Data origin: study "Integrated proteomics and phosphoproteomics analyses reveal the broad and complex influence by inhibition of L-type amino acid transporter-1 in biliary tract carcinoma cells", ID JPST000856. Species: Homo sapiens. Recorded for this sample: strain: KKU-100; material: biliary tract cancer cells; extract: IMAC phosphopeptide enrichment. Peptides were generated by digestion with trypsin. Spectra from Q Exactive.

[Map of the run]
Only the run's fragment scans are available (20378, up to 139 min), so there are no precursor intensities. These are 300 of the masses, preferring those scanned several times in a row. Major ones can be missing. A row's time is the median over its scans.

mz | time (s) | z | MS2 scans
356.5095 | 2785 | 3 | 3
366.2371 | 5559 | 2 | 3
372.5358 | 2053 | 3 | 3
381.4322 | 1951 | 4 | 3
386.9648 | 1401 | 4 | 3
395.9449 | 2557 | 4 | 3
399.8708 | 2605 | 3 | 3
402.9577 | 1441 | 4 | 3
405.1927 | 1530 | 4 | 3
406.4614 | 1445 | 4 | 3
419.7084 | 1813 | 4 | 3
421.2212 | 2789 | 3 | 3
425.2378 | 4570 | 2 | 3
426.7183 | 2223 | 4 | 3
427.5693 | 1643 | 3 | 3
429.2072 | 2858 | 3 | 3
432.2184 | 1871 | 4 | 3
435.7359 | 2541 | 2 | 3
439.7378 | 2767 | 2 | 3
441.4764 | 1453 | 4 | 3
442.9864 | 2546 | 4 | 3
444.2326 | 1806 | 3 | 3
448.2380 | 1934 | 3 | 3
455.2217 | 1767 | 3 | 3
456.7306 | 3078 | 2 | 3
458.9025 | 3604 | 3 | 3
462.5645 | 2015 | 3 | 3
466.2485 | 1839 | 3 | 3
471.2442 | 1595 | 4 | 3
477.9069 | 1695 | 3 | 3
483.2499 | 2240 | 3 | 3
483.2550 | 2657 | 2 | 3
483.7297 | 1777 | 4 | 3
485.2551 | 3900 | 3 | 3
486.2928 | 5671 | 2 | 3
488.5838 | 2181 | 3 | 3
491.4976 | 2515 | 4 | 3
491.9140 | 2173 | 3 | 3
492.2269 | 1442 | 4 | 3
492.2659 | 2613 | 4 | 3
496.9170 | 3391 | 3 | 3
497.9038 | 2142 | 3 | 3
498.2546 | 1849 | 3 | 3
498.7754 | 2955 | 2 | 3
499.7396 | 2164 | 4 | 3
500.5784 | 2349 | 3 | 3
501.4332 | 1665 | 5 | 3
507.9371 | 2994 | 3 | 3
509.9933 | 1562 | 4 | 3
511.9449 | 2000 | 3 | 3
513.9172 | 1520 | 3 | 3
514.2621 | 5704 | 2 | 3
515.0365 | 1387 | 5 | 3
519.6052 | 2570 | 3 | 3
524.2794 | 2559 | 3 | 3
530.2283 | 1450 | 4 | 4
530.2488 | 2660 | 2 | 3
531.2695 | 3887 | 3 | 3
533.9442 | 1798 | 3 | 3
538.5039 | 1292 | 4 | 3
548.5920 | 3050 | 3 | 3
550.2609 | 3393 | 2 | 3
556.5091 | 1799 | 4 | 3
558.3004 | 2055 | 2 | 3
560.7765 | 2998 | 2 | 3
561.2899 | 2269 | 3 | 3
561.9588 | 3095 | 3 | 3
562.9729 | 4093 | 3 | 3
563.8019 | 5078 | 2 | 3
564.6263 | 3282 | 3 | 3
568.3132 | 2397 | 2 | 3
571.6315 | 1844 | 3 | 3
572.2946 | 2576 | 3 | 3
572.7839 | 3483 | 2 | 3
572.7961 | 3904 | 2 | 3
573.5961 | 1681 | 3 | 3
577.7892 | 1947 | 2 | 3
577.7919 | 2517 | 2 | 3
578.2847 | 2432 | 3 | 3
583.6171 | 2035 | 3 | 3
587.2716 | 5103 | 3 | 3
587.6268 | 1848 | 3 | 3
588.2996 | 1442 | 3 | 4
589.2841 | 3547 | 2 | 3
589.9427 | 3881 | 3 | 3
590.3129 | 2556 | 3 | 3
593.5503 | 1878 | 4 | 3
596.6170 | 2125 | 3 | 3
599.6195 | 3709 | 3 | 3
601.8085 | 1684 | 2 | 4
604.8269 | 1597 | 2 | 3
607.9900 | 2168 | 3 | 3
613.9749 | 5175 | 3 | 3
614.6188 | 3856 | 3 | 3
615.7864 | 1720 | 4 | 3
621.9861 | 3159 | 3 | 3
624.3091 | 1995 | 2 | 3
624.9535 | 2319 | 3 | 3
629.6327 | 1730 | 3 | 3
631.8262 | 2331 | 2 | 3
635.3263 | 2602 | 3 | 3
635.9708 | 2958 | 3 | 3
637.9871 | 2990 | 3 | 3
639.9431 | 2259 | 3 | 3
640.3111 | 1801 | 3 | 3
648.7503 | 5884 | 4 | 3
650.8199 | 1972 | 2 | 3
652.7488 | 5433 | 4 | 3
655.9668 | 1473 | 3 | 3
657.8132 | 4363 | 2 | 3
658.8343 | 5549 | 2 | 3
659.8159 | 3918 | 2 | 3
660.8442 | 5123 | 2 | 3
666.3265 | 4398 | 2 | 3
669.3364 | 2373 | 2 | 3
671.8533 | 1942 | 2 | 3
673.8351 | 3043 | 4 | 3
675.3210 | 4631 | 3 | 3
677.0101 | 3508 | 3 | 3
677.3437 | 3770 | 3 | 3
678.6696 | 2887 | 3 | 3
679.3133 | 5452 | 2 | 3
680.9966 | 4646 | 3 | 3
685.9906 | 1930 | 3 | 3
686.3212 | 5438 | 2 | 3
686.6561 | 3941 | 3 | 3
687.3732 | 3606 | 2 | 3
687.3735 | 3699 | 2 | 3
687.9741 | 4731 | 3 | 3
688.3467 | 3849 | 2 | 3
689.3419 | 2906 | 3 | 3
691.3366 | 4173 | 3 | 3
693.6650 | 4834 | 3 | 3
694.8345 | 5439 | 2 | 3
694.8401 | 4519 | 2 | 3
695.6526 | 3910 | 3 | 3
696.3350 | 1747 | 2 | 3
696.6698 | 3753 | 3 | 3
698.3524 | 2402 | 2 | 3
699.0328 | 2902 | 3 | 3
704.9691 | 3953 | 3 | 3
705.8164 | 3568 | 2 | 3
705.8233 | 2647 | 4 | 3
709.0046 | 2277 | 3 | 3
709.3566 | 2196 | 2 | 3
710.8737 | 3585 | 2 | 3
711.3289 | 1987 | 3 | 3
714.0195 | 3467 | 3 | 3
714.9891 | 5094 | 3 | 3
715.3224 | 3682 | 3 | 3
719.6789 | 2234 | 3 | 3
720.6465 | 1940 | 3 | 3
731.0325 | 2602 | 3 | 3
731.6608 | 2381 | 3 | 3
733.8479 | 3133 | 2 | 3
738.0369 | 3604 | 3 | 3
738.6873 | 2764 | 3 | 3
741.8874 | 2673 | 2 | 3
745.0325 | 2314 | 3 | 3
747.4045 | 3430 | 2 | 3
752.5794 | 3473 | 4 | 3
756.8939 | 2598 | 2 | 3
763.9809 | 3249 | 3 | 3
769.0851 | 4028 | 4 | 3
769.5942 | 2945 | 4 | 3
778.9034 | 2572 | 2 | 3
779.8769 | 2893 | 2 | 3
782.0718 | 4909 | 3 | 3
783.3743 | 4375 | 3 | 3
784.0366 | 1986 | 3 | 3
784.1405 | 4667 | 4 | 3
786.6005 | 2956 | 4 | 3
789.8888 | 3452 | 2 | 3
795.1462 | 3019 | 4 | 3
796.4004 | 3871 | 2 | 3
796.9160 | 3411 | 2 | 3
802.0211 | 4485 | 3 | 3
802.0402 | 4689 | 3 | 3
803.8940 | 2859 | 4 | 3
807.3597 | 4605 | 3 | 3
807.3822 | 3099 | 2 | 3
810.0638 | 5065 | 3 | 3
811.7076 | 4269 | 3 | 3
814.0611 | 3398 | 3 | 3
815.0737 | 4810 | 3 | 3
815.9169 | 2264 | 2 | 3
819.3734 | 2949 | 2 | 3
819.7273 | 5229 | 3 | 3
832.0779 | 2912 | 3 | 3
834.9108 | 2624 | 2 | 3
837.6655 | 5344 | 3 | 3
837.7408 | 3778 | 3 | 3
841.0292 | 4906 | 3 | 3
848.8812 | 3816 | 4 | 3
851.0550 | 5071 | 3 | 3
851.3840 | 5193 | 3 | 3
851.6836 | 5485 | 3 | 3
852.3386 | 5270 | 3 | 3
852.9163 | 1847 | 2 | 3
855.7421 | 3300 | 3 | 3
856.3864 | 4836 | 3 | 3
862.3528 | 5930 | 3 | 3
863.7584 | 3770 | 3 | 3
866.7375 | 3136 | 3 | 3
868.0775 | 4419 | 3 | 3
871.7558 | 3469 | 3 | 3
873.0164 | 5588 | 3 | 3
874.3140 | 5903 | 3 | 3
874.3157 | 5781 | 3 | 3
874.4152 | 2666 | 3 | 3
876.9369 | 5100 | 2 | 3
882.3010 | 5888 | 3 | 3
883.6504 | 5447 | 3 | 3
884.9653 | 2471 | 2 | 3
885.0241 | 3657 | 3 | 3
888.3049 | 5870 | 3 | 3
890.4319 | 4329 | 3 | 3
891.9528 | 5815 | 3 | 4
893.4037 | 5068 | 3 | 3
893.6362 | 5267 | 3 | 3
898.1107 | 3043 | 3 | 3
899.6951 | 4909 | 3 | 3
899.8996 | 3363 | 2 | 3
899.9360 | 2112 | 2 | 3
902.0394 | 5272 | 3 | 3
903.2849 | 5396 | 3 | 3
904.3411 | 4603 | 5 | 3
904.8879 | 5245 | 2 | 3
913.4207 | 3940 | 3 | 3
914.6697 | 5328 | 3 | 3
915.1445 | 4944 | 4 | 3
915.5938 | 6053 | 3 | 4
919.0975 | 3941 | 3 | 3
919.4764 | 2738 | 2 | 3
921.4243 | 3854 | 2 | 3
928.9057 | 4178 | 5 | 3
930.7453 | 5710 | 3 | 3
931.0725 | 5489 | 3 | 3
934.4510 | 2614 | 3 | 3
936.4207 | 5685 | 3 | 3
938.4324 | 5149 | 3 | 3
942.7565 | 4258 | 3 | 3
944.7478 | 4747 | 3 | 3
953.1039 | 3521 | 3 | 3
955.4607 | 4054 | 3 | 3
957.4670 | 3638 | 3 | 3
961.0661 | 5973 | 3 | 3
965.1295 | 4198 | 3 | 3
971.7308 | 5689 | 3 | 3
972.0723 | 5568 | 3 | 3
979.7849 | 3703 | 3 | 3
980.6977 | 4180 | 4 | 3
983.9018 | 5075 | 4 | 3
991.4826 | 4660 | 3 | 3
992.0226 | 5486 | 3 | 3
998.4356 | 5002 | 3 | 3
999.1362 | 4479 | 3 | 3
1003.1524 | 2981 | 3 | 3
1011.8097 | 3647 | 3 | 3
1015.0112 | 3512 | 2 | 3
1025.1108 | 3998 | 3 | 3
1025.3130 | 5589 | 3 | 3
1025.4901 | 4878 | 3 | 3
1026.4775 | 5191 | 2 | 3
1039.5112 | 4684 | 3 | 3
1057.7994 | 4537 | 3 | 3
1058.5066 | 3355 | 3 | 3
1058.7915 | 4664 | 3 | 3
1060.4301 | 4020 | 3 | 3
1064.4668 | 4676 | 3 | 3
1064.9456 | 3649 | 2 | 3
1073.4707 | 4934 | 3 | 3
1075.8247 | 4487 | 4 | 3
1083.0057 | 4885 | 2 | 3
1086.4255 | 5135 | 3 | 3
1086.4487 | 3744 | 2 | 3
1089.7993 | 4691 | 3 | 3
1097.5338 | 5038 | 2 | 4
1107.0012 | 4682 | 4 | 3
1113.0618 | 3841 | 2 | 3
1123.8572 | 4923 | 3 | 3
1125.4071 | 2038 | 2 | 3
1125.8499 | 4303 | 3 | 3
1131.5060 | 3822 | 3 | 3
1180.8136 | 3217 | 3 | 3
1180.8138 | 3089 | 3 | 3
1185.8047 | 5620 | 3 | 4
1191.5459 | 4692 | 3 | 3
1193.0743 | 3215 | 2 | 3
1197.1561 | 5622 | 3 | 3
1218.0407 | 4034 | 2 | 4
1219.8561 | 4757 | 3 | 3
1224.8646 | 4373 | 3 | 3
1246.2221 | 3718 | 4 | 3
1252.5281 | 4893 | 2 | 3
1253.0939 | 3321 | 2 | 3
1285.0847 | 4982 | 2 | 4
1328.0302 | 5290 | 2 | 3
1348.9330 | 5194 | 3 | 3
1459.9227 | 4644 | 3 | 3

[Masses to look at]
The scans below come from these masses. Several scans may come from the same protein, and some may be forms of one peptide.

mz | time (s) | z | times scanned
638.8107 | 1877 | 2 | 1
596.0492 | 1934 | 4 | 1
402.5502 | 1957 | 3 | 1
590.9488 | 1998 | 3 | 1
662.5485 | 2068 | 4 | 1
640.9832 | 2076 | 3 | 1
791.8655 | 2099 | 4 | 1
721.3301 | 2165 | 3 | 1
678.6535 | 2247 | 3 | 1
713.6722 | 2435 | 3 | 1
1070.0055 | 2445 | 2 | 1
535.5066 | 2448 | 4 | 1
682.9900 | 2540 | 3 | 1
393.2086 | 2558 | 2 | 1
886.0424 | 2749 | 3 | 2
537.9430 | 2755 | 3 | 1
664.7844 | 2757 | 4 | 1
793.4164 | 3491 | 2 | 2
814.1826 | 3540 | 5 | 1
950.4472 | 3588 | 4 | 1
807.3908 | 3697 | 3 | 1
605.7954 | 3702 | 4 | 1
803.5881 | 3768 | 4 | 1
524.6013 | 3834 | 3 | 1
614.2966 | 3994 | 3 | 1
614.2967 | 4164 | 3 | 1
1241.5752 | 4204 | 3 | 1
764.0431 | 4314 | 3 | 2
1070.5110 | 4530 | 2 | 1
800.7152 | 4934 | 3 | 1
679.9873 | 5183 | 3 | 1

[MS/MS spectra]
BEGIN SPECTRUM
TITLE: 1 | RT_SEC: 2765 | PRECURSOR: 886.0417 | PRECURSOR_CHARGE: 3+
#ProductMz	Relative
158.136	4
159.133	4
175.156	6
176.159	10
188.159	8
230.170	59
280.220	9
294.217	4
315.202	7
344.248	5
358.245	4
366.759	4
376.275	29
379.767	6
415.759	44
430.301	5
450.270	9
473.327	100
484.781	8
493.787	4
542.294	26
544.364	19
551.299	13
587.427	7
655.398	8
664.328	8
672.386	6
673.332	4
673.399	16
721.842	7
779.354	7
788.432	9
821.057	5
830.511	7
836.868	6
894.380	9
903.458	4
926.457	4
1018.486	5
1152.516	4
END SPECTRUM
Labelled peaks: 473.327 y_2 | 230.170 cleaved tag | 415.759 b_3++ | 376.275 y_1 | 544.364 y_3 | 450.270 b_4-H3PO4++ | 788.432 y_5 | 655.398 y_4-H2O | 587.427 b_1 | 830.511 b_3 | 1018.486 y_7 | 358.245 b_2++ | 903.458 y_6 | 294.217 b_1++
Match: [+229.1629]-K[+229.1629]QDS[+79.9663]S[+79.9663]DEDDDDDEAPK[+229.1629] (very strong)
Protein: Chromodomain-helicase-DNA-binding protein 2 (CHD2, O14647)

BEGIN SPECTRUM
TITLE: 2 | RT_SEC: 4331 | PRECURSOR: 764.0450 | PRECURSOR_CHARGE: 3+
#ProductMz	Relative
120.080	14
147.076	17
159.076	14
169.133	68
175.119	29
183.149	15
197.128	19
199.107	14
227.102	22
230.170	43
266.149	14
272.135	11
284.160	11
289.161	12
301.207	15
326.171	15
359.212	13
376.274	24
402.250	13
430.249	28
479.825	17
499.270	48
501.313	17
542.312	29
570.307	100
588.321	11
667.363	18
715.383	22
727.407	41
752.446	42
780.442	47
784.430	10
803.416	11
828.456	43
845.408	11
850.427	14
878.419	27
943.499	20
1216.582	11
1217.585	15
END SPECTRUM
Labelled peaks: 570.307 b_4-H3PO4 | 169.133 internal-PV-CO | 499.270 b_3-H3PO4 | 780.442 b_6-H3PO4 | 230.170 cleaved tag | 828.456 y_7 | 727.407 y_6 | 175.119 y_1 | 430.249 b_2 | 878.419 b_6 | 227.102 internal-PE | 197.128 internal-PV | 667.363 b_5-H3PO4 | 501.313 y_4 | 1217.585 y_11 M+1 | 326.171 internal-PEV | 301.207 b_1 | 850.427 a_6 | 266.149 internal-PVS-H2O | 199.107 internal-TP | 159.076 internal-SA | 402.250 y_3 | 289.161 y_2 | 803.416 y_15-NH3++ | 284.160 internal-PVS | 1216.582 y_11 | 272.135 y_2-NH3
Match: [+229.1629]-AES[+79.9663]APLPVSADDTPEVLNR (very strong)
Protein: Phosphatidate cytidylyltransferase 2 (CDS2, O95674)

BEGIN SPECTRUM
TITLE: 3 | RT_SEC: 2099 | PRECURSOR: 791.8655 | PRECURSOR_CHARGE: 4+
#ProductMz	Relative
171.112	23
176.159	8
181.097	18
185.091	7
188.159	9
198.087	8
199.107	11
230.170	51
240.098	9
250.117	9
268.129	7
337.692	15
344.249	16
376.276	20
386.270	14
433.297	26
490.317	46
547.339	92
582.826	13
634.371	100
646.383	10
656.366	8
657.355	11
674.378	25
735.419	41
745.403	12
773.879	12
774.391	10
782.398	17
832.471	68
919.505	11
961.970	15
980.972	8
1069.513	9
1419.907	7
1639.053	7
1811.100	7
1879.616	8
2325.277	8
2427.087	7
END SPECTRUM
Labelled peaks: 634.371 y_5 | 547.339 y_4 | 832.471 y_7 | 230.170 cleaved tag | 490.317 y_3 | 735.419 y_6 | 433.297 y_2 | 674.378 b_4 | 171.112 internal-PT-CO | 376.276 y_1 | 181.097 internal-PT-H2O | 337.692 b_4++ | 386.270 b_1 | 582.826 b_9-H3PO4++ | 657.355 b_4-NH3 | 199.107 internal-PT | 919.505 y_8 | 646.383 a_4 | 656.366 b_4-H2O | 185.091 internal-SP
Match: [+229.1629]-RSSNPPARS[+79.9663]QSS[+79.9663]DTEQQSPTSGGGK[+229.1629] (weak); or [+229.1629]-RSSNPPARS[+79.9663]QS[+79.9663]SDTEQQSPTSGGGK[+229.1629] (very weak); or [+229.1629]-RSSNPPARS[+79.9663]QSSDT[+79.9663]EQQSPTSGGGK[+229.1629] (very weak)
Protein: Eukaryotic translation initiation factor 4B (EIF4B, P23588)

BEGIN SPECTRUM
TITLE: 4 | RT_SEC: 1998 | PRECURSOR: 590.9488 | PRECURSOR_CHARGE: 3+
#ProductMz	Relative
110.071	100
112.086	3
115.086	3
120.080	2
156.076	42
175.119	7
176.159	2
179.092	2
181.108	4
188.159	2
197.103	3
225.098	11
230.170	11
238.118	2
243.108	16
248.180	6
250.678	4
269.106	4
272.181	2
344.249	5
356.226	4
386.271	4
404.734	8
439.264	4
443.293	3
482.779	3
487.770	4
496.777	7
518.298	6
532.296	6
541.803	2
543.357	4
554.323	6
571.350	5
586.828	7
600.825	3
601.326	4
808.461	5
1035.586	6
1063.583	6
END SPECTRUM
Labelled peaks: 110.071 imm(H) | 156.076 y_1 | 243.108 y_2 | 225.098 y_2-H2O | 230.170 cleaved tag | 404.734 b_6-H3PO4++ | 496.777 b_8-H3PO4++ | 554.323 b_3-NH3 | 532.296 b_9-H3PO4++ | 1063.583 b_9-H3PO4 | 571.350 b_3 | 808.461 b_6-H3PO4 | 269.106 internal-HM | 543.357 a_3 | 386.271 b_1 | 443.293 b_2 | 112.086 imm(R-NH3) | 600.825 b_10-H3PO4++
Match: [+229.1629]-RGQPAS[+79.9663]PSAHMVSH (weak)
Protein: Transcription cofactor vestigial-like protein 4 (VGLL4, Q14135), if the peptide is right

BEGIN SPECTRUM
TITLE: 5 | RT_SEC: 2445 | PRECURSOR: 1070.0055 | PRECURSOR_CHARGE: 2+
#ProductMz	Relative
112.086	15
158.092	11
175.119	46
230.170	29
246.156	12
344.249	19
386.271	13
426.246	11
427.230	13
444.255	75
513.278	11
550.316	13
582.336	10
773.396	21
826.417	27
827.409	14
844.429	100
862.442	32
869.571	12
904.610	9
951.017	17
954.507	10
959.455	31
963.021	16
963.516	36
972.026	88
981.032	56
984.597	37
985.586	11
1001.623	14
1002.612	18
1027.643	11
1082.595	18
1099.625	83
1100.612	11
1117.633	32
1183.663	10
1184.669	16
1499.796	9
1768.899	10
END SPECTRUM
Labelled peaks: 844.429 y_8-H3PO4 | 1099.625 b_6-H3PO4 | 444.255 y_4 | 175.119 y_1 | 984.597 b_5-H3PO4 | 959.455 y_9-H3PO4 | 230.170 cleaved tag | 773.396 y_7-H3PO4 | 112.086 imm(R-NH3) | 386.271 b_1 | 427.230 y_4-NH3 | 246.156 y_2 | 869.571 b_4-H3PO4 | 426.246 y_4-H2O | 158.092 y_1-NH3 | 513.278 y_5-H3PO4
Match: [+229.1629]-RK[+229.1629]GS[+79.9663]DDAPYS[+79.9663]PTAR (very strong)
Protein: Lysine-specific demethylase PHF2 (PHF2, O75151)

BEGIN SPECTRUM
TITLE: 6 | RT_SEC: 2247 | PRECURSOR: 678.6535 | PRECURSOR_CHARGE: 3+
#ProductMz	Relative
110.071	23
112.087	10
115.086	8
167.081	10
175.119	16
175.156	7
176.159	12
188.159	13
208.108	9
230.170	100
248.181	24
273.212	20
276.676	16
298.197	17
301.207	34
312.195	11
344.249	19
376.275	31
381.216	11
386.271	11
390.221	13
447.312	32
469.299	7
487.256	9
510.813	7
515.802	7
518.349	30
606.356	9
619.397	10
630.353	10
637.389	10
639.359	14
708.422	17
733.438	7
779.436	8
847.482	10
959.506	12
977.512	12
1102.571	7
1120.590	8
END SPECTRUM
Labelled peaks: 230.170 cleaved tag | 447.312 y_2 | 376.275 y_1 | 518.349 y_3 | 276.676 b_3-H3PO4++ | 312.195 b_4-H3PO4++ | 386.271 b_1 | 619.397 y_4 | 847.482 y_6 | 112.087 imm(R-NH3) | 733.438 y_5
Match: [+229.1629]-RPS[+79.9663]ASS[+79.9663]PNNNTAAK[+229.1629] via the M+1 peak (weak); or [+229.1629]-RPS[+79.9663]AS[+79.9663]SPN[+0.9840]NNTAAK[+229.1629] (very weak); or [+229.1629]-RPS[+79.9663]AS[+79.9663]SPNNNTAAK[+229.1629] via the M+1 peak (very weak)
Protein: Lysine-specific demethylase PHF2 (PHF2, O75151)

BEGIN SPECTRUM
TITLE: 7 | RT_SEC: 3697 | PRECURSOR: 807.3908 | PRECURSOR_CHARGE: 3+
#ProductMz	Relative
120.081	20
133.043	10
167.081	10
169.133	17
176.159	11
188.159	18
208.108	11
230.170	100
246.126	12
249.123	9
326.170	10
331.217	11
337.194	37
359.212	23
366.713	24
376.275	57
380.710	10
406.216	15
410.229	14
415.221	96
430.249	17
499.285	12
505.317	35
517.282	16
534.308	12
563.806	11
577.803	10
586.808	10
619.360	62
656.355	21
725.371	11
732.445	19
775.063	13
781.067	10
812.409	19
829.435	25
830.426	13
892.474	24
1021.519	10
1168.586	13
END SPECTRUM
Labelled peaks: 230.170 cleaved tag | 415.221 b_6-H3PO4++ | 619.360 y_3 | 376.275 y_1 | 337.194 b_4++ | 505.317 y_2 | 829.435 b_6-H3PO4 | 892.474 y_5 | 359.212 b_1 | 656.355 b_4-NH3 | 120.081 imm(F) | 732.445 y_4 | 430.249 b_2 | 517.282 b_3 | 1168.586 y_7 | 331.217 a_1 | 326.170 internal-PVE | 577.803 b_9-H3PO4++ | 380.710 b_5++ | 133.043 imm(C(cam)) | 1021.519 y_6
Match: [+229.1629]-EASRSS[+79.9663]PVEFEC[+57.0215]INEK[+229.1629] (very strong)
Protein: Copine-3 (CPNE3, O75131)

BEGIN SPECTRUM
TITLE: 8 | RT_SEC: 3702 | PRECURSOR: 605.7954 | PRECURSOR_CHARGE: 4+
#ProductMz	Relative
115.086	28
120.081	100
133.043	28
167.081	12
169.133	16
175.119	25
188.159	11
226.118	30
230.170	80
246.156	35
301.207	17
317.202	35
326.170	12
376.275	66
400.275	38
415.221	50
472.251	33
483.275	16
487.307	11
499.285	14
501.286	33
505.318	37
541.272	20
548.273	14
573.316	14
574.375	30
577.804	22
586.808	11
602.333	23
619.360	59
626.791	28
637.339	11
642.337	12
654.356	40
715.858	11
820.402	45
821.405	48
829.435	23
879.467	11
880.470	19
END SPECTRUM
The same neutral mass as scan 7, at another charge and at about the same time. Recurring here: that scan's y_1, y_2 and y_3.
Labelled peaks: 120.081 imm(F) | 230.170 cleaved tag | 376.275 y_1 | 619.360 y_3 | 415.221 b_6-H3PO4++ | 505.318 y_2 | 626.791 b_9++ | 133.043 imm(C(cam)) | 829.435 b_6-H3PO4 | 602.333 y_3-NH3 | 577.804 b_9-H3PO4++ | 326.170 internal-PVE | 715.858 b_11-H3PO4++ | 487.307 y_2-H2O
Match: [+229.1629]-EASRSS[+79.9663]PVEFEC[+57.0215]INEK[+229.1629] (weak); or [+229.1629]-EAS[+79.9663]RSSPVEFEC[+57.0215]INEK[+229.1629] (very weak); or [+229.1629]-EASRS[+79.9663]SPVEFEC[+57.0215]INEK[+229.1629] (very weak)
Protein: Copine-3 (CPNE3, O75131)

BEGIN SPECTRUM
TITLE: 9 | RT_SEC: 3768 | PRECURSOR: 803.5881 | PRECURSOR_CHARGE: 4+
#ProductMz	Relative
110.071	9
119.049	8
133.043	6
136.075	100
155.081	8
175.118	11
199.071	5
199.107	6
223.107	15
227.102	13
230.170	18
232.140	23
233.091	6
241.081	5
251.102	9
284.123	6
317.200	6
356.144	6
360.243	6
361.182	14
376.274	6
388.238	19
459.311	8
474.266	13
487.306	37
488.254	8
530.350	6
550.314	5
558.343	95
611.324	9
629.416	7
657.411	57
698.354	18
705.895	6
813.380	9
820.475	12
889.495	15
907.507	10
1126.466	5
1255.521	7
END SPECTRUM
Labelled peaks: 136.075 imm(Y) | 558.343 b_4 | 657.411 b_5 | 487.306 b_3 | 232.140 y_2 | 388.238 b_2 | 230.170 cleaved tag | 698.354 y_6 | 889.495 b_7-H2O | 223.107 internal-YS-CO | 361.182 y_3 | 474.266 y_4 | 227.102 internal-PE | 820.475 b_6 | 175.118 y_1 | 907.507 b_7 | 110.071 imm(H) | 813.380 y_7 | 251.102 internal-YS | 611.324 y_5 | 155.081 internal-GP | 459.311 a_3 | 1255.521 y_11-H3PO4 | 629.416 a_5 | 356.144 internal-PEE | 199.107 internal-PE-CO | 133.043 imm(C(cam)) | 360.243 a_2 | 530.350 a_4 | 317.200 b_1 | 233.091 internal-YS-H2O | 284.123 internal-EGP | 1126.466 y_10-H3PO4
Match: [+229.1629]-SAVAVYSYSC[+57.0215]EGPEEES[+79.9663]EDDSHLEGR (strong); or [+229.1629]-SAVAVYSYS[+79.9663]C[+57.0215]EGPEEESEDDSHLEGR (very weak)
Protein: Alpha-ketoglutarate-dependent dioxygenase FTO (FTO, Q9C0B1)

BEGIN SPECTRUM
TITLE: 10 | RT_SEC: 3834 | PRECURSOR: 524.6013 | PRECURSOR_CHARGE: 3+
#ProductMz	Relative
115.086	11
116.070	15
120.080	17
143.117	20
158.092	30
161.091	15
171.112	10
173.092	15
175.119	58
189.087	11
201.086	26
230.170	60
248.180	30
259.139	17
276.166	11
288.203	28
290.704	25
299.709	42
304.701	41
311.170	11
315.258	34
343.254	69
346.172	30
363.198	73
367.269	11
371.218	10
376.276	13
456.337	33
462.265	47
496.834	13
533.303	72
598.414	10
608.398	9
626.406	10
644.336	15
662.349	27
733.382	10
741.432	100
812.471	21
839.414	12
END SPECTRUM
Labelled peaks: 741.432 b_5-H3PO4 | 363.198 y_3 | 533.303 y_5 | 343.254 b_1 | 230.170 cleaved tag | 175.119 y_1 | 462.265 y_4 | 315.258 a_1 | 456.337 b_2 | 346.172 y_3-NH3 | 158.092 y_1-NH3 | 662.349 y_6 | 201.086 internal-AE | 812.471 b_6-H3PO4 | 143.117 internal-AV-CO | 259.139 y_2-NH3 | 644.336 y_6-H2O | 161.091 internal-ST-CO | 173.092 internal-AE-CO | 839.414 b_5 | 189.087 internal-ST | 276.166 y_2 | 171.112 internal-AV | 733.382 y_7 | 626.406 b_4-H3PO4
Match: [+229.1629]-LLS[+79.9663]TDAEAVSTR (weak); or [+229.1629]-LLST[+79.9663]DAEAVSTR (weak)
Protein: Transcription initiation factor TFIID subunit 7 (TAF7, Q15545)

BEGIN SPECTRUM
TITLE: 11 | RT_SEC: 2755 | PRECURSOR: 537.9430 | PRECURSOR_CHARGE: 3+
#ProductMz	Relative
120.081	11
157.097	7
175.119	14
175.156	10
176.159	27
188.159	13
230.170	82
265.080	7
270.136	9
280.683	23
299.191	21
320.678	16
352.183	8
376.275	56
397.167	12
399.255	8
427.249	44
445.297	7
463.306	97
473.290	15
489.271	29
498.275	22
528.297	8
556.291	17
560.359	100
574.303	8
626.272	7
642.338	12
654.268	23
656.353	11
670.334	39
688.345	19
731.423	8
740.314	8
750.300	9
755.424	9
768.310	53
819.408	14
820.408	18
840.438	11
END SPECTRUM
Labelled peaks: 560.359 y_3 | 463.306 y_2 | 230.170 cleaved tag | 376.275 y_1 | 768.310 b_4 | 427.249 b_2-H3PO4 | 670.334 b_4-H3PO4 | 654.268 b_3 | 280.683 y_3++ | 556.291 b_3-H3PO4 | 397.167 b_1 | 840.438 b_6-H3PO4 | 750.300 b_4-H2O | 740.314 a_4 | 731.423 y_5 | 445.297 y_2-H2O | 626.272 a_3
Match: [+229.1629]-S[+79.9663]QENLGNPSK[+229.1629] (very strong)
Protein: Protein FAM234A (FAM234A, Q9H0X4)

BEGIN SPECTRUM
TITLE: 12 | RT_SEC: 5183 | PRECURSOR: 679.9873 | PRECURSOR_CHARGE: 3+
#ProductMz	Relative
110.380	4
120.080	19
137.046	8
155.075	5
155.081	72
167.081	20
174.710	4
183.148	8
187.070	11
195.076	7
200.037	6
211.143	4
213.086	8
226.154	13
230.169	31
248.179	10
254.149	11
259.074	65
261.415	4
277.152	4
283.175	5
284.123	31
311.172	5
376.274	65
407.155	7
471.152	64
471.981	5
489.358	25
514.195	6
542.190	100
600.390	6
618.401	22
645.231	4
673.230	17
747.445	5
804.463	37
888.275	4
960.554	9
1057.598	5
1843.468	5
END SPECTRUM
Labelled peaks: 542.190 b_5-H3PO4 | 155.081 internal-PG | 259.074 b_2-H3PO4 | 376.274 y_1 | 471.152 b_4-H3PO4 | 804.463 y_5 | 284.123 internal-PDA | 230.169 cleaved tag | 489.358 y_2 | 618.401 y_3 | 673.230 b_6-H3PO4 | 187.070 internal-DA | 254.149 internal-PGV | 960.554 y_7 | 213.086 internal-PD | 183.148 internal-PL-CO | 600.390 y_3-H2O | 1057.598 y_8 | 747.445 y_4 | 311.172 internal-PGVG | 211.143 internal-PL
Match: [+42.0106]-S[+79.9663]M[+15.9949]PDAMPLPGVGEELK[+229.1629] (very strong)
Protein: S-adenosylhomocysteine hydrolase-like protein 1 (AHCYL1, O43865)

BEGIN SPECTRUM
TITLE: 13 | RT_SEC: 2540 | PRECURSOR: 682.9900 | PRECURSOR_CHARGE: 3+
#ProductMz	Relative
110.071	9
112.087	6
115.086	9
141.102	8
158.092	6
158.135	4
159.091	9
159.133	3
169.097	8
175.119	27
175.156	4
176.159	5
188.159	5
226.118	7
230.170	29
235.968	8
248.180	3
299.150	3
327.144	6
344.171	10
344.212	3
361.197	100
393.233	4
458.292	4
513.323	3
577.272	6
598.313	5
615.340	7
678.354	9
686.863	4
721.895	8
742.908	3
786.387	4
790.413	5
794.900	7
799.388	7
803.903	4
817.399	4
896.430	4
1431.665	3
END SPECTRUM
Labelled peaks: 361.197 y_2 | 230.170 cleaved tag | 175.119 y_1 | 344.171 y_2-NH3 | 159.091 imm(W) | 794.900 b_10-H3PO4++ | 799.388 b_5-H2O | 615.340 b_3 | 577.272 y_4 | 158.092 y_1-NH3 | 112.087 imm(R-NH3) | 598.313 b_3-NH3 | 817.399 b_5 | 686.863 b_8-H3PO4++ | 344.212 b_1
Match: [+229.1629]-NRDSDK[+229.1629]T[+79.9663]DTDWR (weak); or [+229.1629]-NRDS[+79.9663]DK[+229.1629]TDTDWR (weak)
Protein: Eukaryotic translation initiation factor 4B (EIF4B, P23588)

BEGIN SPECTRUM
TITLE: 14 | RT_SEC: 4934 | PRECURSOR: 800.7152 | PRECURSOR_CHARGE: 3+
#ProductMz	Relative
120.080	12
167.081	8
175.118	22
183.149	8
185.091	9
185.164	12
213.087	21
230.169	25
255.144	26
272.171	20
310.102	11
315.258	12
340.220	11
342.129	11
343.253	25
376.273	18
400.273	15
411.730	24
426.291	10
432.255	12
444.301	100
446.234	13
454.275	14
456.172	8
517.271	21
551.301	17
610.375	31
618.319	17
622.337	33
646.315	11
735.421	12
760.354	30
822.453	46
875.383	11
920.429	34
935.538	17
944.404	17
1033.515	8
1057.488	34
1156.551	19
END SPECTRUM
Labelled peaks: 444.301 b_2 | 822.453 b_6-H3PO4 | 1057.488 y_10-H3PO4 | 920.429 b_6 | 610.375 b_4-H3PO4 | 760.354 y_7 | 255.144 y_2-NH3 | 230.169 cleaved tag | 343.253 b_1 | 175.118 y_1 | 213.087 internal-PD | 517.271 y_5 | 272.171 y_2 | 1156.551 y_11-H3PO4 | 935.538 b_7-H3PO4 | 944.404 y_9-H3PO4 | 446.234 y_4 | 315.258 a_1 | 646.315 y_6 | 875.383 y_8 | 426.291 b_2-H2O | 185.091 internal-SP | 1033.515 b_7 | 167.081 internal-SP-H2O
Match: [+229.1629]-LTPS[+79.9663]PDIIVLS[+79.9663]DNEASSPR (very strong)
Protein: Transcriptional repressor p66-beta (GATAD2B, Q8WXI9)

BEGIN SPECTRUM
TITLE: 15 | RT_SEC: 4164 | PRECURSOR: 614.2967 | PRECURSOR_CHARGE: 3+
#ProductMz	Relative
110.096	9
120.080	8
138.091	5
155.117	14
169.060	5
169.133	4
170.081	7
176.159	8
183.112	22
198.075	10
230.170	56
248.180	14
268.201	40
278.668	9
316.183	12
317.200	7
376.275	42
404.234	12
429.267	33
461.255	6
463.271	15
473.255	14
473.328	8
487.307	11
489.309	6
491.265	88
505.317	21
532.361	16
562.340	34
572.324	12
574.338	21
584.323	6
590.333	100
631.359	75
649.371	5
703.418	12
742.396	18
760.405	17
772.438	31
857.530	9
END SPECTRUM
Labelled peaks: 590.333 b_4 | 491.265 b_3 | 631.359 y_4-H3PO4 | 230.170 cleaved tag | 376.275 y_1 | 562.340 a_4 | 772.438 b_6-H3PO4 | 574.338 y_3-H3PO4 | 505.317 y_2 | 760.405 y_5-H3PO4 | 463.271 a_3 | 473.255 b_3-H2O | 572.324 b_4-H2O | 316.183 y_4-H3PO4++ | 404.234 b_2 | 703.418 b_5 | 487.307 y_2-H2O | 317.200 b_1
Match: [+229.1629]-SSSVLS[+79.9663]LEGS[+79.9663]EK[+229.1629] (very strong)
Protein: Pleckstrin homology domain-containing family G member 3 (PLEKHG3, A1L390)

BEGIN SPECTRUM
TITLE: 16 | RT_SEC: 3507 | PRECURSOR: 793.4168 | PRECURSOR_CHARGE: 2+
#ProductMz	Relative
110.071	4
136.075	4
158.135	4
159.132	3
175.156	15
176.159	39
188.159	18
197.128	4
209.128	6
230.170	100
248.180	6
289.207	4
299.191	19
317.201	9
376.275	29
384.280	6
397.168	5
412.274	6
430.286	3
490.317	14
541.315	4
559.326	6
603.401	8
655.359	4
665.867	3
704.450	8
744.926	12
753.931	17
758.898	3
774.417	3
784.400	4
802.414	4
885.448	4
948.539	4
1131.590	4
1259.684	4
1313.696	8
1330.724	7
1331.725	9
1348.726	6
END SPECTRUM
Labelled peaks: 230.170 cleaved tag | 376.275 y_1 | 490.317 y_2 | 704.450 y_4 | 603.401 y_3 | 412.274 b_2-H3PO4 | 397.168 b_1 | 655.359 b_4-H3PO4 | 885.448 b_6-H3PO4 | 541.315 b_3-H3PO4
Match: [+229.1629]-S[+79.9663]LENETLNK[+229.1629] (strong)
Protein: Eukaryotic translation initiation factor 4B (EIF4B, P23588)

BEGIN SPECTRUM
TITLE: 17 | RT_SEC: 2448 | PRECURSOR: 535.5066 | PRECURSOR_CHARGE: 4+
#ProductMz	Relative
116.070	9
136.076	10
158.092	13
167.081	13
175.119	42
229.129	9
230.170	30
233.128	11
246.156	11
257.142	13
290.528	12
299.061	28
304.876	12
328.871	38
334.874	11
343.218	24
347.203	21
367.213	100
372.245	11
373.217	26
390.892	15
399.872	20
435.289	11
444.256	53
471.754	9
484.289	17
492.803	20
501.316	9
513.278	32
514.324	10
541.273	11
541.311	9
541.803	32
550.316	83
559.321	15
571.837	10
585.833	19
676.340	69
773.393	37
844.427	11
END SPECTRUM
The same neutral mass as scan 5, in a different charge state and at about the same time. The peaks in common include scan 5's y_1, y_2 and y_4.
Labelled peaks: 550.316 b_6-H3PO4++ | 676.340 y_6-H3PO4 | 444.256 y_4 | 175.119 y_1 | 773.393 y_7-H3PO4 | 513.278 y_5-H3PO4 | 230.170 cleaved tag | 347.203 y_3 | 492.803 b_5-H3PO4++ | 399.872 b_6+++ | 585.833 b_7-H3PO4++ | 257.142 y_5-H3PO4++ | 158.092 y_1-NH3 | 844.427 y_8-H3PO4 | 435.289 b_4-H3PO4++ | 246.156 y_2 | 136.076 imm(Y) | 229.129 y_2-NH3
Match: [+229.1629]-RK[+229.1629]GS[+79.9663]DDAPYS[+79.9663]PTAR (very strong)
Protein: Lysine-specific demethylase PHF2 (PHF2, O75151)

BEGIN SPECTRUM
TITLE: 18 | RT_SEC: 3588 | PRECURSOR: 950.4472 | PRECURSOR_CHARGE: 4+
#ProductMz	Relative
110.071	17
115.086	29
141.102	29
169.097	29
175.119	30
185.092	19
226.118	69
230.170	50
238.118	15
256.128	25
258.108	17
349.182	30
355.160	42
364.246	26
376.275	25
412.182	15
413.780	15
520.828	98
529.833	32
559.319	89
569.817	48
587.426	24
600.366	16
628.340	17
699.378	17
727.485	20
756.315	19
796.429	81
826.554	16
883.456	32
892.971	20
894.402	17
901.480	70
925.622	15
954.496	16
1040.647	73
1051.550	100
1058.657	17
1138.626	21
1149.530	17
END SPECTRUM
Labelled peaks: 1051.550 y_11-H3PO4 | 520.828 b_6-H3PO4++ | 559.319 y_5 | 796.429 y_8-H3PO4 | 1040.647 b_6-H3PO4 | 226.118 internal-PQ | 230.170 cleaved tag | 569.817 b_6++ | 355.160 internal-PQE | 883.456 y_9-H3PO4 | 175.119 y_1 | 349.182 y_3 | 141.102 internal-PA-CO | 169.097 internal-PA | 364.246 b_3-H3PO4++ | 256.128 internal-SPA | 587.426 b_1 | 1138.626 b_6 | 727.485 b_3-H3PO4 | 185.092 internal-PS | 628.340 y_6-H3PO4 | 894.402 y_8 | 258.108 internal-QE | 699.378 y_7-H3PO4 | 1149.530 y_11 | 954.496 y_10-H3PO4 | 826.554 b_4-H3PO4 | 238.118 internal-SPA-H2O | 925.622 b_5-H3PO4 | 413.780 b_4-H3PO4++ | 412.182 internal-PQEG
Match: [+229.1629]-K[+229.1629]AS[+79.9663]VVDPSTESSPAPQEGSEQPASPAS[+79.9663]PLSSR (strong)
Protein: TBC1 domain family member 9B (TBC1D9B, Q66K14)

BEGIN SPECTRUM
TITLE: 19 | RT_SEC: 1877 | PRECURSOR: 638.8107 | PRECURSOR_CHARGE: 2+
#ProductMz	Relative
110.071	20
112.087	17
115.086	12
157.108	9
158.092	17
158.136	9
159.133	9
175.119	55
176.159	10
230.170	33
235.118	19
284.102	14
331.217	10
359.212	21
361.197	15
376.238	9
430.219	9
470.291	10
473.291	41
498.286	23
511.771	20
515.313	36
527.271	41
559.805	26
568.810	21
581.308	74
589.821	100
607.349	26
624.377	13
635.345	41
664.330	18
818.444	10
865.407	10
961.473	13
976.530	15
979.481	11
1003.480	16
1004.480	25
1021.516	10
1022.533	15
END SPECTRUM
Labelled peaks: 589.821 parent-H3PO4++ | 175.119 y_1 | 635.345 b_3-NH3 | 527.271 y_4-H3PO4 | 515.313 b_2 | 230.170 cleaved tag | 498.286 b_2-NH3 | 359.212 b_1 | 110.071 imm(H) | 235.118 internal-HP | 664.330 y_5-H3PO4 | 158.092 y_1-NH3 | 112.087 imm(R-NH3) | 361.197 y_2 | 624.377 a_3 | 818.444 b_5-H3PO4 | 331.217 a_1 | 157.108 y_1-H2O | 430.219 y_3-H3PO4
Match: [+229.1629]-ERHPS[+79.9663]WR (very strong)
Protein: Eukaryotic translation initiation factor 4B (EIF4B, P23588)

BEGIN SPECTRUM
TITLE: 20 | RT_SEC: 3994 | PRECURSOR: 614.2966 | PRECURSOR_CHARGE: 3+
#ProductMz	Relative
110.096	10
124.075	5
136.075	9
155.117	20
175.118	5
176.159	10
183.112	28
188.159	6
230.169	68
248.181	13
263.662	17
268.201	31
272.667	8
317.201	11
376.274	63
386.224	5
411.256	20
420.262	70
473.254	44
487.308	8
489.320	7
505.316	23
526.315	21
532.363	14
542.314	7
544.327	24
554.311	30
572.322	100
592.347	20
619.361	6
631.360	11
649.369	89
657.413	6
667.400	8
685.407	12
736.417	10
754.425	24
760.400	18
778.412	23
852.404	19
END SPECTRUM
Same precursor as scan 15, but 3 min earlier. A modification may sit on another residue here, which would move the fragments between the two sites. Shared peaks include scan 15's b_1, y_1 and y_2.
Labelled peaks: 572.322 b_4-H3PO4 | 649.369 y_4 | 230.169 cleaved tag | 376.274 y_1 | 473.254 b_3-H3PO4 | 778.412 y_5 | 505.316 y_2 | 592.347 y_3 | 852.404 b_6-H3PO4 | 760.400 y_5-H2O | 685.407 b_5-H3PO4 | 317.201 b_1 | 631.360 y_4-H2O | 487.308 y_2-H2O | 386.224 b_2-H2O
Match: [+229.1629]-SSS[+79.9663]VLS[+79.9663]LEGSEK[+229.1629] (weak); or [+229.1629]-SS[+79.9663]SVLS[+79.9663]LEGSEK[+229.1629] (weak)
Protein: Pleckstrin homology domain-containing family G member 3 (PLEKHG3, A1L390)

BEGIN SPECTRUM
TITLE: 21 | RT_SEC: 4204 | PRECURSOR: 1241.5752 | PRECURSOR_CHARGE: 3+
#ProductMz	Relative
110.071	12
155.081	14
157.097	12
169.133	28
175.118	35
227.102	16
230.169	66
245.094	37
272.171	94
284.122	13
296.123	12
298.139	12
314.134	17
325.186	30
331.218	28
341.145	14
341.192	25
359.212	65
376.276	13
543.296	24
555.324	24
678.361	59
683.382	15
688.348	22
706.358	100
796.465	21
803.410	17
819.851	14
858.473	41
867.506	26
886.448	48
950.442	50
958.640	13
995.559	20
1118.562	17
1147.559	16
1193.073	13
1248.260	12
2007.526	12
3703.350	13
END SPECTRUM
Labelled peaks: 706.358 b_4 | 272.171 y_2 | 230.169 cleaved tag | 359.212 b_1 | 678.361 a_4 | 950.442 b_6 | 886.448 b_6-CH4SO | 245.094 internal-PM[+15.9949] | 175.118 y_1 | 325.186 internal-PVQ | 331.218 a_1 | 867.506 y_8-H3PO4 | 341.192 y_3-H3PO4 | 555.324 y_5-H3PO4 | 543.296 b_3 | 688.348 b_4-H2O | 796.465 y_7-H3PO4 | 995.559 y_9-H3PO4 | 314.134 internal-PES | 803.410 b_5 | 227.102 internal-PE | 683.382 y_6-H3PO4 | 155.081 internal-PG | 284.122 internal-PGE | 298.139 internal-APE | 296.123 internal-PES-H2O
Match: [+229.1629]-EPSYPM[+15.9949]PVQETQAPESPGENSEQALQTLS[+79.9663]PR (strong)
Protein: Mitochondrial antiviral-signaling protein (MAVS, Q7Z434)

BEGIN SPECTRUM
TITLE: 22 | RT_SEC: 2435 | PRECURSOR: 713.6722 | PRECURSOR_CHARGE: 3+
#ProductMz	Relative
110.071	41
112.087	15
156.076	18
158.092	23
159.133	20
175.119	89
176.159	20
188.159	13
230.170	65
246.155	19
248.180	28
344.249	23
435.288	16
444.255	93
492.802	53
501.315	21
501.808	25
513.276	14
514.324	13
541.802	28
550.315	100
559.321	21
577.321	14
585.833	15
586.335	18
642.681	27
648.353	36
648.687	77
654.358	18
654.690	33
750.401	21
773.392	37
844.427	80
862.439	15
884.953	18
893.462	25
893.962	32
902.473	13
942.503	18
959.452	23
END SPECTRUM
Same neutral mass as scan 5, at another charge and at about the same time. Shared peaks include scan 5's y_1, y_2 and y_4.
Labelled peaks: 550.315 b_6-H3PO4++ | 444.255 y_4 | 175.119 y_1 | 844.427 y_8-H3PO4 | 230.170 cleaved tag | 492.802 b_5-H3PO4++ | 773.392 y_7-H3PO4 | 541.802 b_5++ | 959.452 y_9-H3PO4 | 158.092 y_1-NH3 | 246.155 y_2 | 586.335 b_7-H3PO4++ M+1 | 435.288 b_4-H3PO4++ | 585.833 b_7-H3PO4++ | 112.087 imm(R-NH3) | 513.276 y_5-H3PO4
Match: [+229.1629]-RK[+229.1629]GS[+79.9663]DDAPYS[+79.9663]PTAR (very strong)
Protein: Lysine-specific demethylase PHF2 (PHF2, O75151)

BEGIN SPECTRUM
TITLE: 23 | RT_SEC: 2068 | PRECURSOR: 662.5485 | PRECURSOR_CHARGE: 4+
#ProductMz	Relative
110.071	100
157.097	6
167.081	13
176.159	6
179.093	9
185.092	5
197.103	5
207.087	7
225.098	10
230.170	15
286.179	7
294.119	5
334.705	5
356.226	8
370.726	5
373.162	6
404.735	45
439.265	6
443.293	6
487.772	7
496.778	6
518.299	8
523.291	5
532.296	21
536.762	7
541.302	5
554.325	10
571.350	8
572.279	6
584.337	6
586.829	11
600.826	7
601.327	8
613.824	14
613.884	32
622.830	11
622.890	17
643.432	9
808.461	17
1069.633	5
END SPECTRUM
Labelled peaks: 110.071 imm(H) | 404.735 b_6-H3PO4++ | 532.296 b_9-H3PO4++ | 808.461 b_6-H3PO4 | 230.170 cleaved tag | 167.081 internal-PS-H2O | 225.098 internal-SH | 554.325 b_3-NH3 | 601.327 b_10-H3PO4++ M+1 | 571.350 b_3 | 207.087 internal-SH-H2O | 600.826 b_10-H3PO4++ | 536.762 b_8-H2O++ | 286.179 b_3++ | 572.279 b_9-H2O++ | 496.778 b_8-H3PO4++ | 157.097 internal-PS-CO | 443.293 b_2 | 334.705 b_4++ | 185.092 internal-PS | 197.103 internal-SH-CO
Match: [+229.1629]-RGQPAS[+79.9663]PSAHM[+15.9949]VSHSHS[+79.9663]PSVVS (weak); or [+229.1629]-RGQPAS[+79.9663]PSAHM[+15.9949]VSHSHSPS[+79.9663]VVS (very weak); or [+229.1629]-RGQPAS[+79.9663]PSAHM[+15.9949]VSHS[+79.9663]HSPSVVS (very weak); or [+229.1629]-RGQPAS[+79.9663]PSAHM[+15.9949]VS[+79.9663]HSHSPSVVS (very weak)
Protein: Transcription cofactor vestigial-like protein 4 (VGLL4, Q14135)

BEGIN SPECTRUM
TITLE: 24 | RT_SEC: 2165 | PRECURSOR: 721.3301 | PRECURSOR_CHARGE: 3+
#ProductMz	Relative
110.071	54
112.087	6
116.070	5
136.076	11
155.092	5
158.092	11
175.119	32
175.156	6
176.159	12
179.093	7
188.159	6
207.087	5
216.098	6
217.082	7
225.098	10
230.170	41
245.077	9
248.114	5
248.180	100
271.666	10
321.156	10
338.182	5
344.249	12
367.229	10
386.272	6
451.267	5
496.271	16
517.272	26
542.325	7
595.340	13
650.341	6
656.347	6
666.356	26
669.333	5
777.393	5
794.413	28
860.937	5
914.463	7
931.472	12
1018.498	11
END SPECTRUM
Labelled peaks: 110.071 imm(H) | 230.170 cleaved tag | 175.119 y_1 | 794.413 y_6 | 666.356 y_5 | 931.472 y_7 | 1018.498 y_8 | 158.092 y_1-NH3 | 136.076 imm(Y) | 271.666 b_3-H3PO4++ | 321.156 y_2-NH3 | 225.098 internal-SH | 542.325 b_3-H3PO4 | 386.272 b_1 | 112.087 imm(R-NH3) | 216.098 internal-QS | 207.087 internal-SH-H2O | 451.267 y_3 | 777.393 y_6-NH3 | 338.182 y_2
Match: [+229.1629]-RSS[+79.9663]LS[+79.9663]SHSHQSQIYR (very weak); or [+229.1629]-RSS[+79.9663]LSS[+79.9663]HSHQSQIYR (very weak); or [+229.1629]-RS[+79.9663]SLS[+79.9663]SHSHQSQIYR (very weak); or [+229.1629]-RS[+79.9663]SLSS[+79.9663]HSHQSQIYR (very weak)
Protein: Protein transport protein Sec16A (SEC16A, O15027)

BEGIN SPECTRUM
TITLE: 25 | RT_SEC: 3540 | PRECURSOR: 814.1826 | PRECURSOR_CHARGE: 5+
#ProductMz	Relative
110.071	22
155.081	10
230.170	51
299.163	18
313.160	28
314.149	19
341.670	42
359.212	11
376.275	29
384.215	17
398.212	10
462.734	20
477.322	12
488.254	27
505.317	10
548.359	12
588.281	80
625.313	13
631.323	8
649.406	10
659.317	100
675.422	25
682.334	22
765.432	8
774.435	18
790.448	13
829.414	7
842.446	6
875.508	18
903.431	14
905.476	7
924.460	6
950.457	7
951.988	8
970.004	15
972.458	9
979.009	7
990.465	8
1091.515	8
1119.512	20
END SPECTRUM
Labelled peaks: 230.170 cleaved tag | 341.670 b_4++ | 376.275 y_1 | 313.160 b_3++ | 488.254 b_2 | 675.422 y_4 | 110.071 imm(H) | 682.334 b_4 | 462.734 b_6++ | 774.435 y_10++ | 790.448 y_5 | 625.313 b_3 | 359.212 b_1 | 505.317 y_2 | 398.212 b_5++ | 765.432 y_10-H2O++ | 905.476 y_6 | 950.457 b_15-H3PO4++ | 924.460 b_6
Match: [+229.1629]-EEHGIELSS[+79.9663]PRHSDNPS[+79.9663]EEGEVK[+229.1629]DDGLEK[+229.1629] (weak); or [+229.1629]-EEHGIELSSPRHS[+79.9663]DNPS[+79.9663]EEGEVK[+229.1629]DDGLEK[+229.1629] (very weak); or [+229.1629]-EEHGIELS[+79.9663]SPRHSDNPS[+79.9663]EEGEVK[+229.1629]DDGLEK[+229.1629] (very weak); or [+229.1629]-EEHGIELSS[+79.9663]PRHS[+79.9663]DNPSEEGEVK[+229.1629]DDGLEK[+229.1629] (very weak)
Protein: Chromodomain-helicase-DNA-binding protein 2 (CHD2, O14647), if the peptide is right

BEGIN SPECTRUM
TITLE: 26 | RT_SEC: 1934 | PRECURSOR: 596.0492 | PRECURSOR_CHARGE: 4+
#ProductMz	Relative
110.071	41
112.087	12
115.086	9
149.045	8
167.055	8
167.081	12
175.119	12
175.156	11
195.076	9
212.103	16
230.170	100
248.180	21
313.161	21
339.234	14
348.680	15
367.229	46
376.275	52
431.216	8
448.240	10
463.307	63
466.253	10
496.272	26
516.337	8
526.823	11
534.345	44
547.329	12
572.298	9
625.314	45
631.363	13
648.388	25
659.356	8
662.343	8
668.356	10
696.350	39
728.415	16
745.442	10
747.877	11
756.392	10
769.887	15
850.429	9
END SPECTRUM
Labelled peaks: 230.170 cleaved tag | 463.307 y_2 | 376.275 y_1 | 367.229 b_1 | 625.314 b_3 | 534.345 y_3 | 110.071 imm(H) | 696.350 b_4 | 496.272 b_2 | 648.388 y_4 | 313.161 b_3++ | 212.103 internal-NP | 728.415 y_5-NH3 | 769.887 b_12-H3PO4++ | 348.680 b_4++ | 339.234 a_1 | 631.363 y_4-NH3 | 112.087 imm(R-NH3) | 448.240 internal-PGHR | 745.442 y_5 | 668.356 a_4 | 572.298 b_8++ | 850.429 b_6 | 662.343 b_10-H3PO4++ | 516.337 y_3-H2O
Match: [+229.1629]-HEEAPGHRPT[+79.9663]TNPNASK[+229.1629] (moderate); or [+229.1629]-HEEAPGHRPTT[+79.9663]NPNASK[+229.1629] (very weak)
Protein: Cysteine and glycine-rich protein 1 (CSRP1, P21291)

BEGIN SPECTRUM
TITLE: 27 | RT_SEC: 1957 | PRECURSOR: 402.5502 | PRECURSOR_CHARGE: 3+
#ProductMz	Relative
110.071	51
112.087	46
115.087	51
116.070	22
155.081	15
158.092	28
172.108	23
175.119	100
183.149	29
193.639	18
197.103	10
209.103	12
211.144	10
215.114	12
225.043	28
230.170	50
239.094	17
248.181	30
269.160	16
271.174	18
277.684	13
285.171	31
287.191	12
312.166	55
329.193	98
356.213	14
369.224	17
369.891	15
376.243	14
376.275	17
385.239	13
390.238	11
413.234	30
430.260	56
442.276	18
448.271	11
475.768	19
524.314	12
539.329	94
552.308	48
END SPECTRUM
Labelled peaks: 175.119 y_1 | 329.193 y_3 | 539.329 y_5 | 312.166 y_3-NH3 | 230.170 cleaved tag | 112.087 imm(R-NH3) | 285.171 b_4-H3PO4++ | 413.234 b_3-H3PO4 | 183.149 internal-PL-CO | 158.092 y_1-NH3 | 442.276 y_4 | 155.081 internal-PG | 369.891 parent-H3PO4+++ | 356.213 b_2-H3PO4 | 287.191 b_1 | 215.114 y_2-NH3 | 390.238 b_6-H3PO4++ | 211.144 internal-PL
Match: [+229.1629]-GS[+79.9663]GRPLPGR (very strong)
Protein: Nucleolar protein 9 (NOP9, Q86U38)

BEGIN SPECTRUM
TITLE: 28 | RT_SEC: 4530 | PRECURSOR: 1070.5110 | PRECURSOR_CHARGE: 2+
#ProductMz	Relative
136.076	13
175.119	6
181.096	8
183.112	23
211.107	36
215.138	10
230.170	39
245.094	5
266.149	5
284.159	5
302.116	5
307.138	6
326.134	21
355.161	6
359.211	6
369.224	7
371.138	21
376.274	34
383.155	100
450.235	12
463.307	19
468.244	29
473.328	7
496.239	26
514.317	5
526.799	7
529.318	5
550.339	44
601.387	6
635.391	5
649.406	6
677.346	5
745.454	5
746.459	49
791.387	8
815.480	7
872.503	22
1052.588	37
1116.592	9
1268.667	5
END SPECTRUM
Labelled peaks: none
Match: unknown

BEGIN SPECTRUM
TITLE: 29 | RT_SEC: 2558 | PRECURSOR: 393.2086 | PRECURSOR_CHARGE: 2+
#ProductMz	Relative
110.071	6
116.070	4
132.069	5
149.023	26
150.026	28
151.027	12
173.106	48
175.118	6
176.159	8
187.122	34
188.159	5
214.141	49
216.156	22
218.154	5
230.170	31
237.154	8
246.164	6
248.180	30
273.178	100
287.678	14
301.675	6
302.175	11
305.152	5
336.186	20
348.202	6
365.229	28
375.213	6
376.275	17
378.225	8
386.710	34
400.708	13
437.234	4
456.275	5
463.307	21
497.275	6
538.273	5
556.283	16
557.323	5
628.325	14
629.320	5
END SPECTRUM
Labelled peaks: none
Match: not identified

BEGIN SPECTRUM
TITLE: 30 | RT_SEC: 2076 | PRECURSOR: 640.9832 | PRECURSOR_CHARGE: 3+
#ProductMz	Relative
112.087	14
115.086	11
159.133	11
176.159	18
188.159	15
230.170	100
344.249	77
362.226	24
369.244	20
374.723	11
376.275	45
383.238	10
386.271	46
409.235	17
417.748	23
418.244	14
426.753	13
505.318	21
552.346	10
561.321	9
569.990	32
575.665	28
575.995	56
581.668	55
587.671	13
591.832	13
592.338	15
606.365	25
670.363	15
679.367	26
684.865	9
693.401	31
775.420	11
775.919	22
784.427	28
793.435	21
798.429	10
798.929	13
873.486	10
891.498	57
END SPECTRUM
Labelled peaks: 230.170 cleaved tag | 891.498 y_6 | 386.271 b_1 | 376.275 y_1 | 693.401 y_4 | 606.365 y_3 | 505.318 y_2 | 112.087 imm(R-NH3) | 552.346 b_3-H3PO4 | 383.238 b_5-H3PO4++ | 873.486 y_6-H2O
Match: [+229.1629]-RPS[+79.9663]GRS[+79.9663]PTSTEK[+229.1629] (very weak); or [+229.1629]-RPS[+79.9663]GRSPT[+79.9663]STEK[+229.1629] (very weak); or [+229.1629]-RPSGRS[+79.9663]PT[+79.9663]STEK[+229.1629] (very weak); or [+229.1629]-RPS[+79.9663]GRSPTS[+79.9663]TEK[+229.1629] (very weak)
Protein: Pleckstrin homology domain-containing family G member 3 (PLEKHG3, A1L390)

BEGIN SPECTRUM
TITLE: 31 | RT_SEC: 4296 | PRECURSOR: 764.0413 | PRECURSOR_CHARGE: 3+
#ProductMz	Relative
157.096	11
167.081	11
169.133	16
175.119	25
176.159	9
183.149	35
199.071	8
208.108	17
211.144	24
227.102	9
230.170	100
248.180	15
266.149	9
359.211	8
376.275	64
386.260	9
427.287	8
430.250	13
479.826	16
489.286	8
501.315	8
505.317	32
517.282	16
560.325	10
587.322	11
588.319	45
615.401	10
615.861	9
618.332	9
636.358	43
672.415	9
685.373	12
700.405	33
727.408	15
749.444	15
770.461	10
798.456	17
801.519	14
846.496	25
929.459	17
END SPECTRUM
The same precursor as scan 2. A modification may sit on another residue here, which would move the fragments between the two sites. The peaks in common include scan 2's b_2, y_1, y_4 and y_6.
Labelled peaks: 230.170 cleaved tag | 588.319 b_4 | 175.119 y_1 | 798.456 b_6 | 517.282 b_3 | 727.408 y_6 | 430.250 b_2 | 685.373 b_5 | 560.325 a_4 | 770.461 a_6 | 501.315 y_4 | 489.286 a_3
Match: [+229.1629]-AESAPLPVSADDT[+79.9663]PEVLNR (moderate); or [+229.1629]-AESAPLPVS[+79.9663]ADDTPEVLNR (very weak)
Protein: Phosphatidate cytidylyltransferase 2 (CDS2, O95674)

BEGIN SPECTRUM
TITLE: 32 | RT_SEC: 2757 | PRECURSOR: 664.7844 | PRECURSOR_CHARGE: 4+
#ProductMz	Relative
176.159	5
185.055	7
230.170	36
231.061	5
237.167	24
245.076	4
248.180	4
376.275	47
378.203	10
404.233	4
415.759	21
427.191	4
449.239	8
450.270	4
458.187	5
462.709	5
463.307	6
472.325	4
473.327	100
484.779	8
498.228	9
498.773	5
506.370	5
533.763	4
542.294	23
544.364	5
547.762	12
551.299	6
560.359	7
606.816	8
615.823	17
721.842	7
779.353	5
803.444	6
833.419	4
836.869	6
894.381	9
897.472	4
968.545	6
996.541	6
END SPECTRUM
Same neutral mass as scan 1, in a different charge state and at about the same time. Shared peaks include that scan's b_3++, y_1, y_2 and y_3.
Labelled peaks: 473.327 y_2 | 376.275 y_1 | 230.170 cleaved tag | 237.167 y_2++ | 415.759 b_3++ | 231.061 internal-DD | 544.364 y_3 | 450.270 b_4-H3PO4++ | 245.076 internal-DE
Match: [+229.1629]-K[+229.1629]QDS[+79.9663]S[+79.9663]DEDDDDDEAPK[+229.1629] (strong)
Protein: Chromodomain-helicase-DNA-binding protein 2 (CHD2, O14647)

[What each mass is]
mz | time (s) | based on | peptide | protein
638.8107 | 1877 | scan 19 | [+229.1629]-ERHPS[+79.9663]WR | EIF4B
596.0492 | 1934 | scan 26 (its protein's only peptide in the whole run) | [+229.1629]-HEEAPGHRPT[+79.9663]TNPNASK[+229.1629] (site uncertain) | CSRP1 (rests on one peptide)
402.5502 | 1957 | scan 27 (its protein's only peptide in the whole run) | [+229.1629]-GS[+79.9663]GRPLPGR | NOP9 (rests on one peptide)
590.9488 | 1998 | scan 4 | [+229.1629]-RGQPAS[+79.9663]PSAHMVSH (only a guess) | VGLL4, if the peptide is right
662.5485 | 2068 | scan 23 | [+229.1629]-RGQPAS[+79.9663]PSAHM[+15.9949]VSHSHS[+79.9663]PSVVS (site uncertain) | VGLL4
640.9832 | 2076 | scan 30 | [+229.1629]-RPS[+79.9663]GRS[+79.9663]PTSTEK[+229.1629] (site uncertain) | PLEKHG3
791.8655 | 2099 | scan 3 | [+229.1629]-RSSNPPARS[+79.9663]QSS[+79.9663]DTEQQSPTSGGGK[+229.1629] (site uncertain) | EIF4B
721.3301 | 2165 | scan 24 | [+229.1629]-RSS[+79.9663]LS[+79.9663]SHSHQSQIYR (site uncertain) | SEC16A
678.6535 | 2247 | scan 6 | [+229.1629]-RPS[+79.9663]ASS[+79.9663]PNNNTAAK[+229.1629] via the M+1 peak (modification uncertain) | PHF2
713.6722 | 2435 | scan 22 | [+229.1629]-RK[+229.1629]GS[+79.9663]DDAPYS[+79.9663]PTAR | PHF2
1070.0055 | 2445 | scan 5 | [+229.1629]-RK[+229.1629]GS[+79.9663]DDAPYS[+79.9663]PTAR | PHF2
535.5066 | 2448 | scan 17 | [+229.1629]-RK[+229.1629]GS[+79.9663]DDAPYS[+79.9663]PTAR | PHF2
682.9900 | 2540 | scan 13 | [+229.1629]-NRDSDK[+229.1629]T[+79.9663]DTDWR (site uncertain) | EIF4B
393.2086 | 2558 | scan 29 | no label | -
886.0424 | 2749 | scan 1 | [+229.1629]-K[+229.1629]QDS[+79.9663]S[+79.9663]DEDDDDDEAPK[+229.1629] | CHD2
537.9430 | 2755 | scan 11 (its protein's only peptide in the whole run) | [+229.1629]-S[+79.9663]QENLGNPSK[+229.1629] | FAM234A (rests on one peptide)
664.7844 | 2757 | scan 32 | [+229.1629]-K[+229.1629]QDS[+79.9663]S[+79.9663]DEDDDDDEAPK[+229.1629] | CHD2
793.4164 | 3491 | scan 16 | [+229.1629]-S[+79.9663]LENETLNK[+229.1629] | EIF4B
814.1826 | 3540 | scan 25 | [+229.1629]-EEHGIELSS[+79.9663]PRHSDNPS[+79.9663]EEGEVK[+229.1629]DDGLEK[+229.1629] (only a guess) | CHD2, if the peptide is right
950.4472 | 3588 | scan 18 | [+229.1629]-K[+229.1629]AS[+79.9663]VVDPSTESSPAPQEGSEQPASPAS[+79.9663]PLSSR | TBC1D9B
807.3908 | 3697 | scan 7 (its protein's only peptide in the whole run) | [+229.1629]-EASRSS[+79.9663]PVEFEC[+57.0215]INEK[+229.1629] | CPNE3 (rests on one peptide)
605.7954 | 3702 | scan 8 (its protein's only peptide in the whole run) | [+229.1629]-EASRSS[+79.9663]PVEFEC[+57.0215]INEK[+229.1629] (site uncertain) | CPNE3 (rests on one peptide)
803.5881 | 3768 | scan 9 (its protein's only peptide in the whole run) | [+229.1629]-SAVAVYSYSC[+57.0215]EGPEEES[+79.9663]EDDSHLEGR (site uncertain) | FTO (rests on one peptide)
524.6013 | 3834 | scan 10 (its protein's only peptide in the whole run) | [+229.1629]-LLS[+79.9663]TDAEAVSTR (site uncertain) | TAF7 (rests on one peptide)
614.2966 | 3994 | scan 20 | [+229.1629]-SSS[+79.9663]VLS[+79.9663]LEGSEK[+229.1629] (site uncertain) | PLEKHG3
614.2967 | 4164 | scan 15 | [+229.1629]-SSSVLS[+79.9663]LEGS[+79.9663]EK[+229.1629] | PLEKHG3
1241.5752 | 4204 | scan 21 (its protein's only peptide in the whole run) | [+229.1629]-EPSYPM[+15.9949]PVQETQAPESPGENSEQALQTLS[+79.9663]PR | MAVS (rests on one peptide)
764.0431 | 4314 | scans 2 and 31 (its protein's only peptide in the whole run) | [+229.1629]-AES[+79.9663]APLPVSADDTPEVLNR | CDS2 (rests on one peptide)
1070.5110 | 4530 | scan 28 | no label | -
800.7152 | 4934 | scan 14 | [+229.1629]-LTPS[+79.9663]PDIIVLS[+79.9663]DNEASSPR | GATAD2B
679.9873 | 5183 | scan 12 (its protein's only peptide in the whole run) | [+42.0106]-S[+79.9663]M[+15.9949]PDAMPLPGVGEELK[+229.1629] | AHCYL1 (rests on one peptide)

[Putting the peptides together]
- Scans 3, 13, 16 and 19: 4 peptides of Eukaryotic translation initiation factor 4B (EIF4B, P23588). These scans cover residues 189-200, 402-408, 445-453 and 487-511 of its 611 residues.
- Scans 5, 6, 17 and 22: 2 peptides of Lysine-specific demethylase PHF2 (PHF2, O75151). These scans cover residues 896-909 and 1054-1067 of its 1096 residues.
- Scans 15, 20 and 30: 2 peptides of Pleckstrin homology domain-containing family G member 3 (PLEKHG3, A1L390). These scans cover residues 483-494 and 638-649 of its 1219 residues.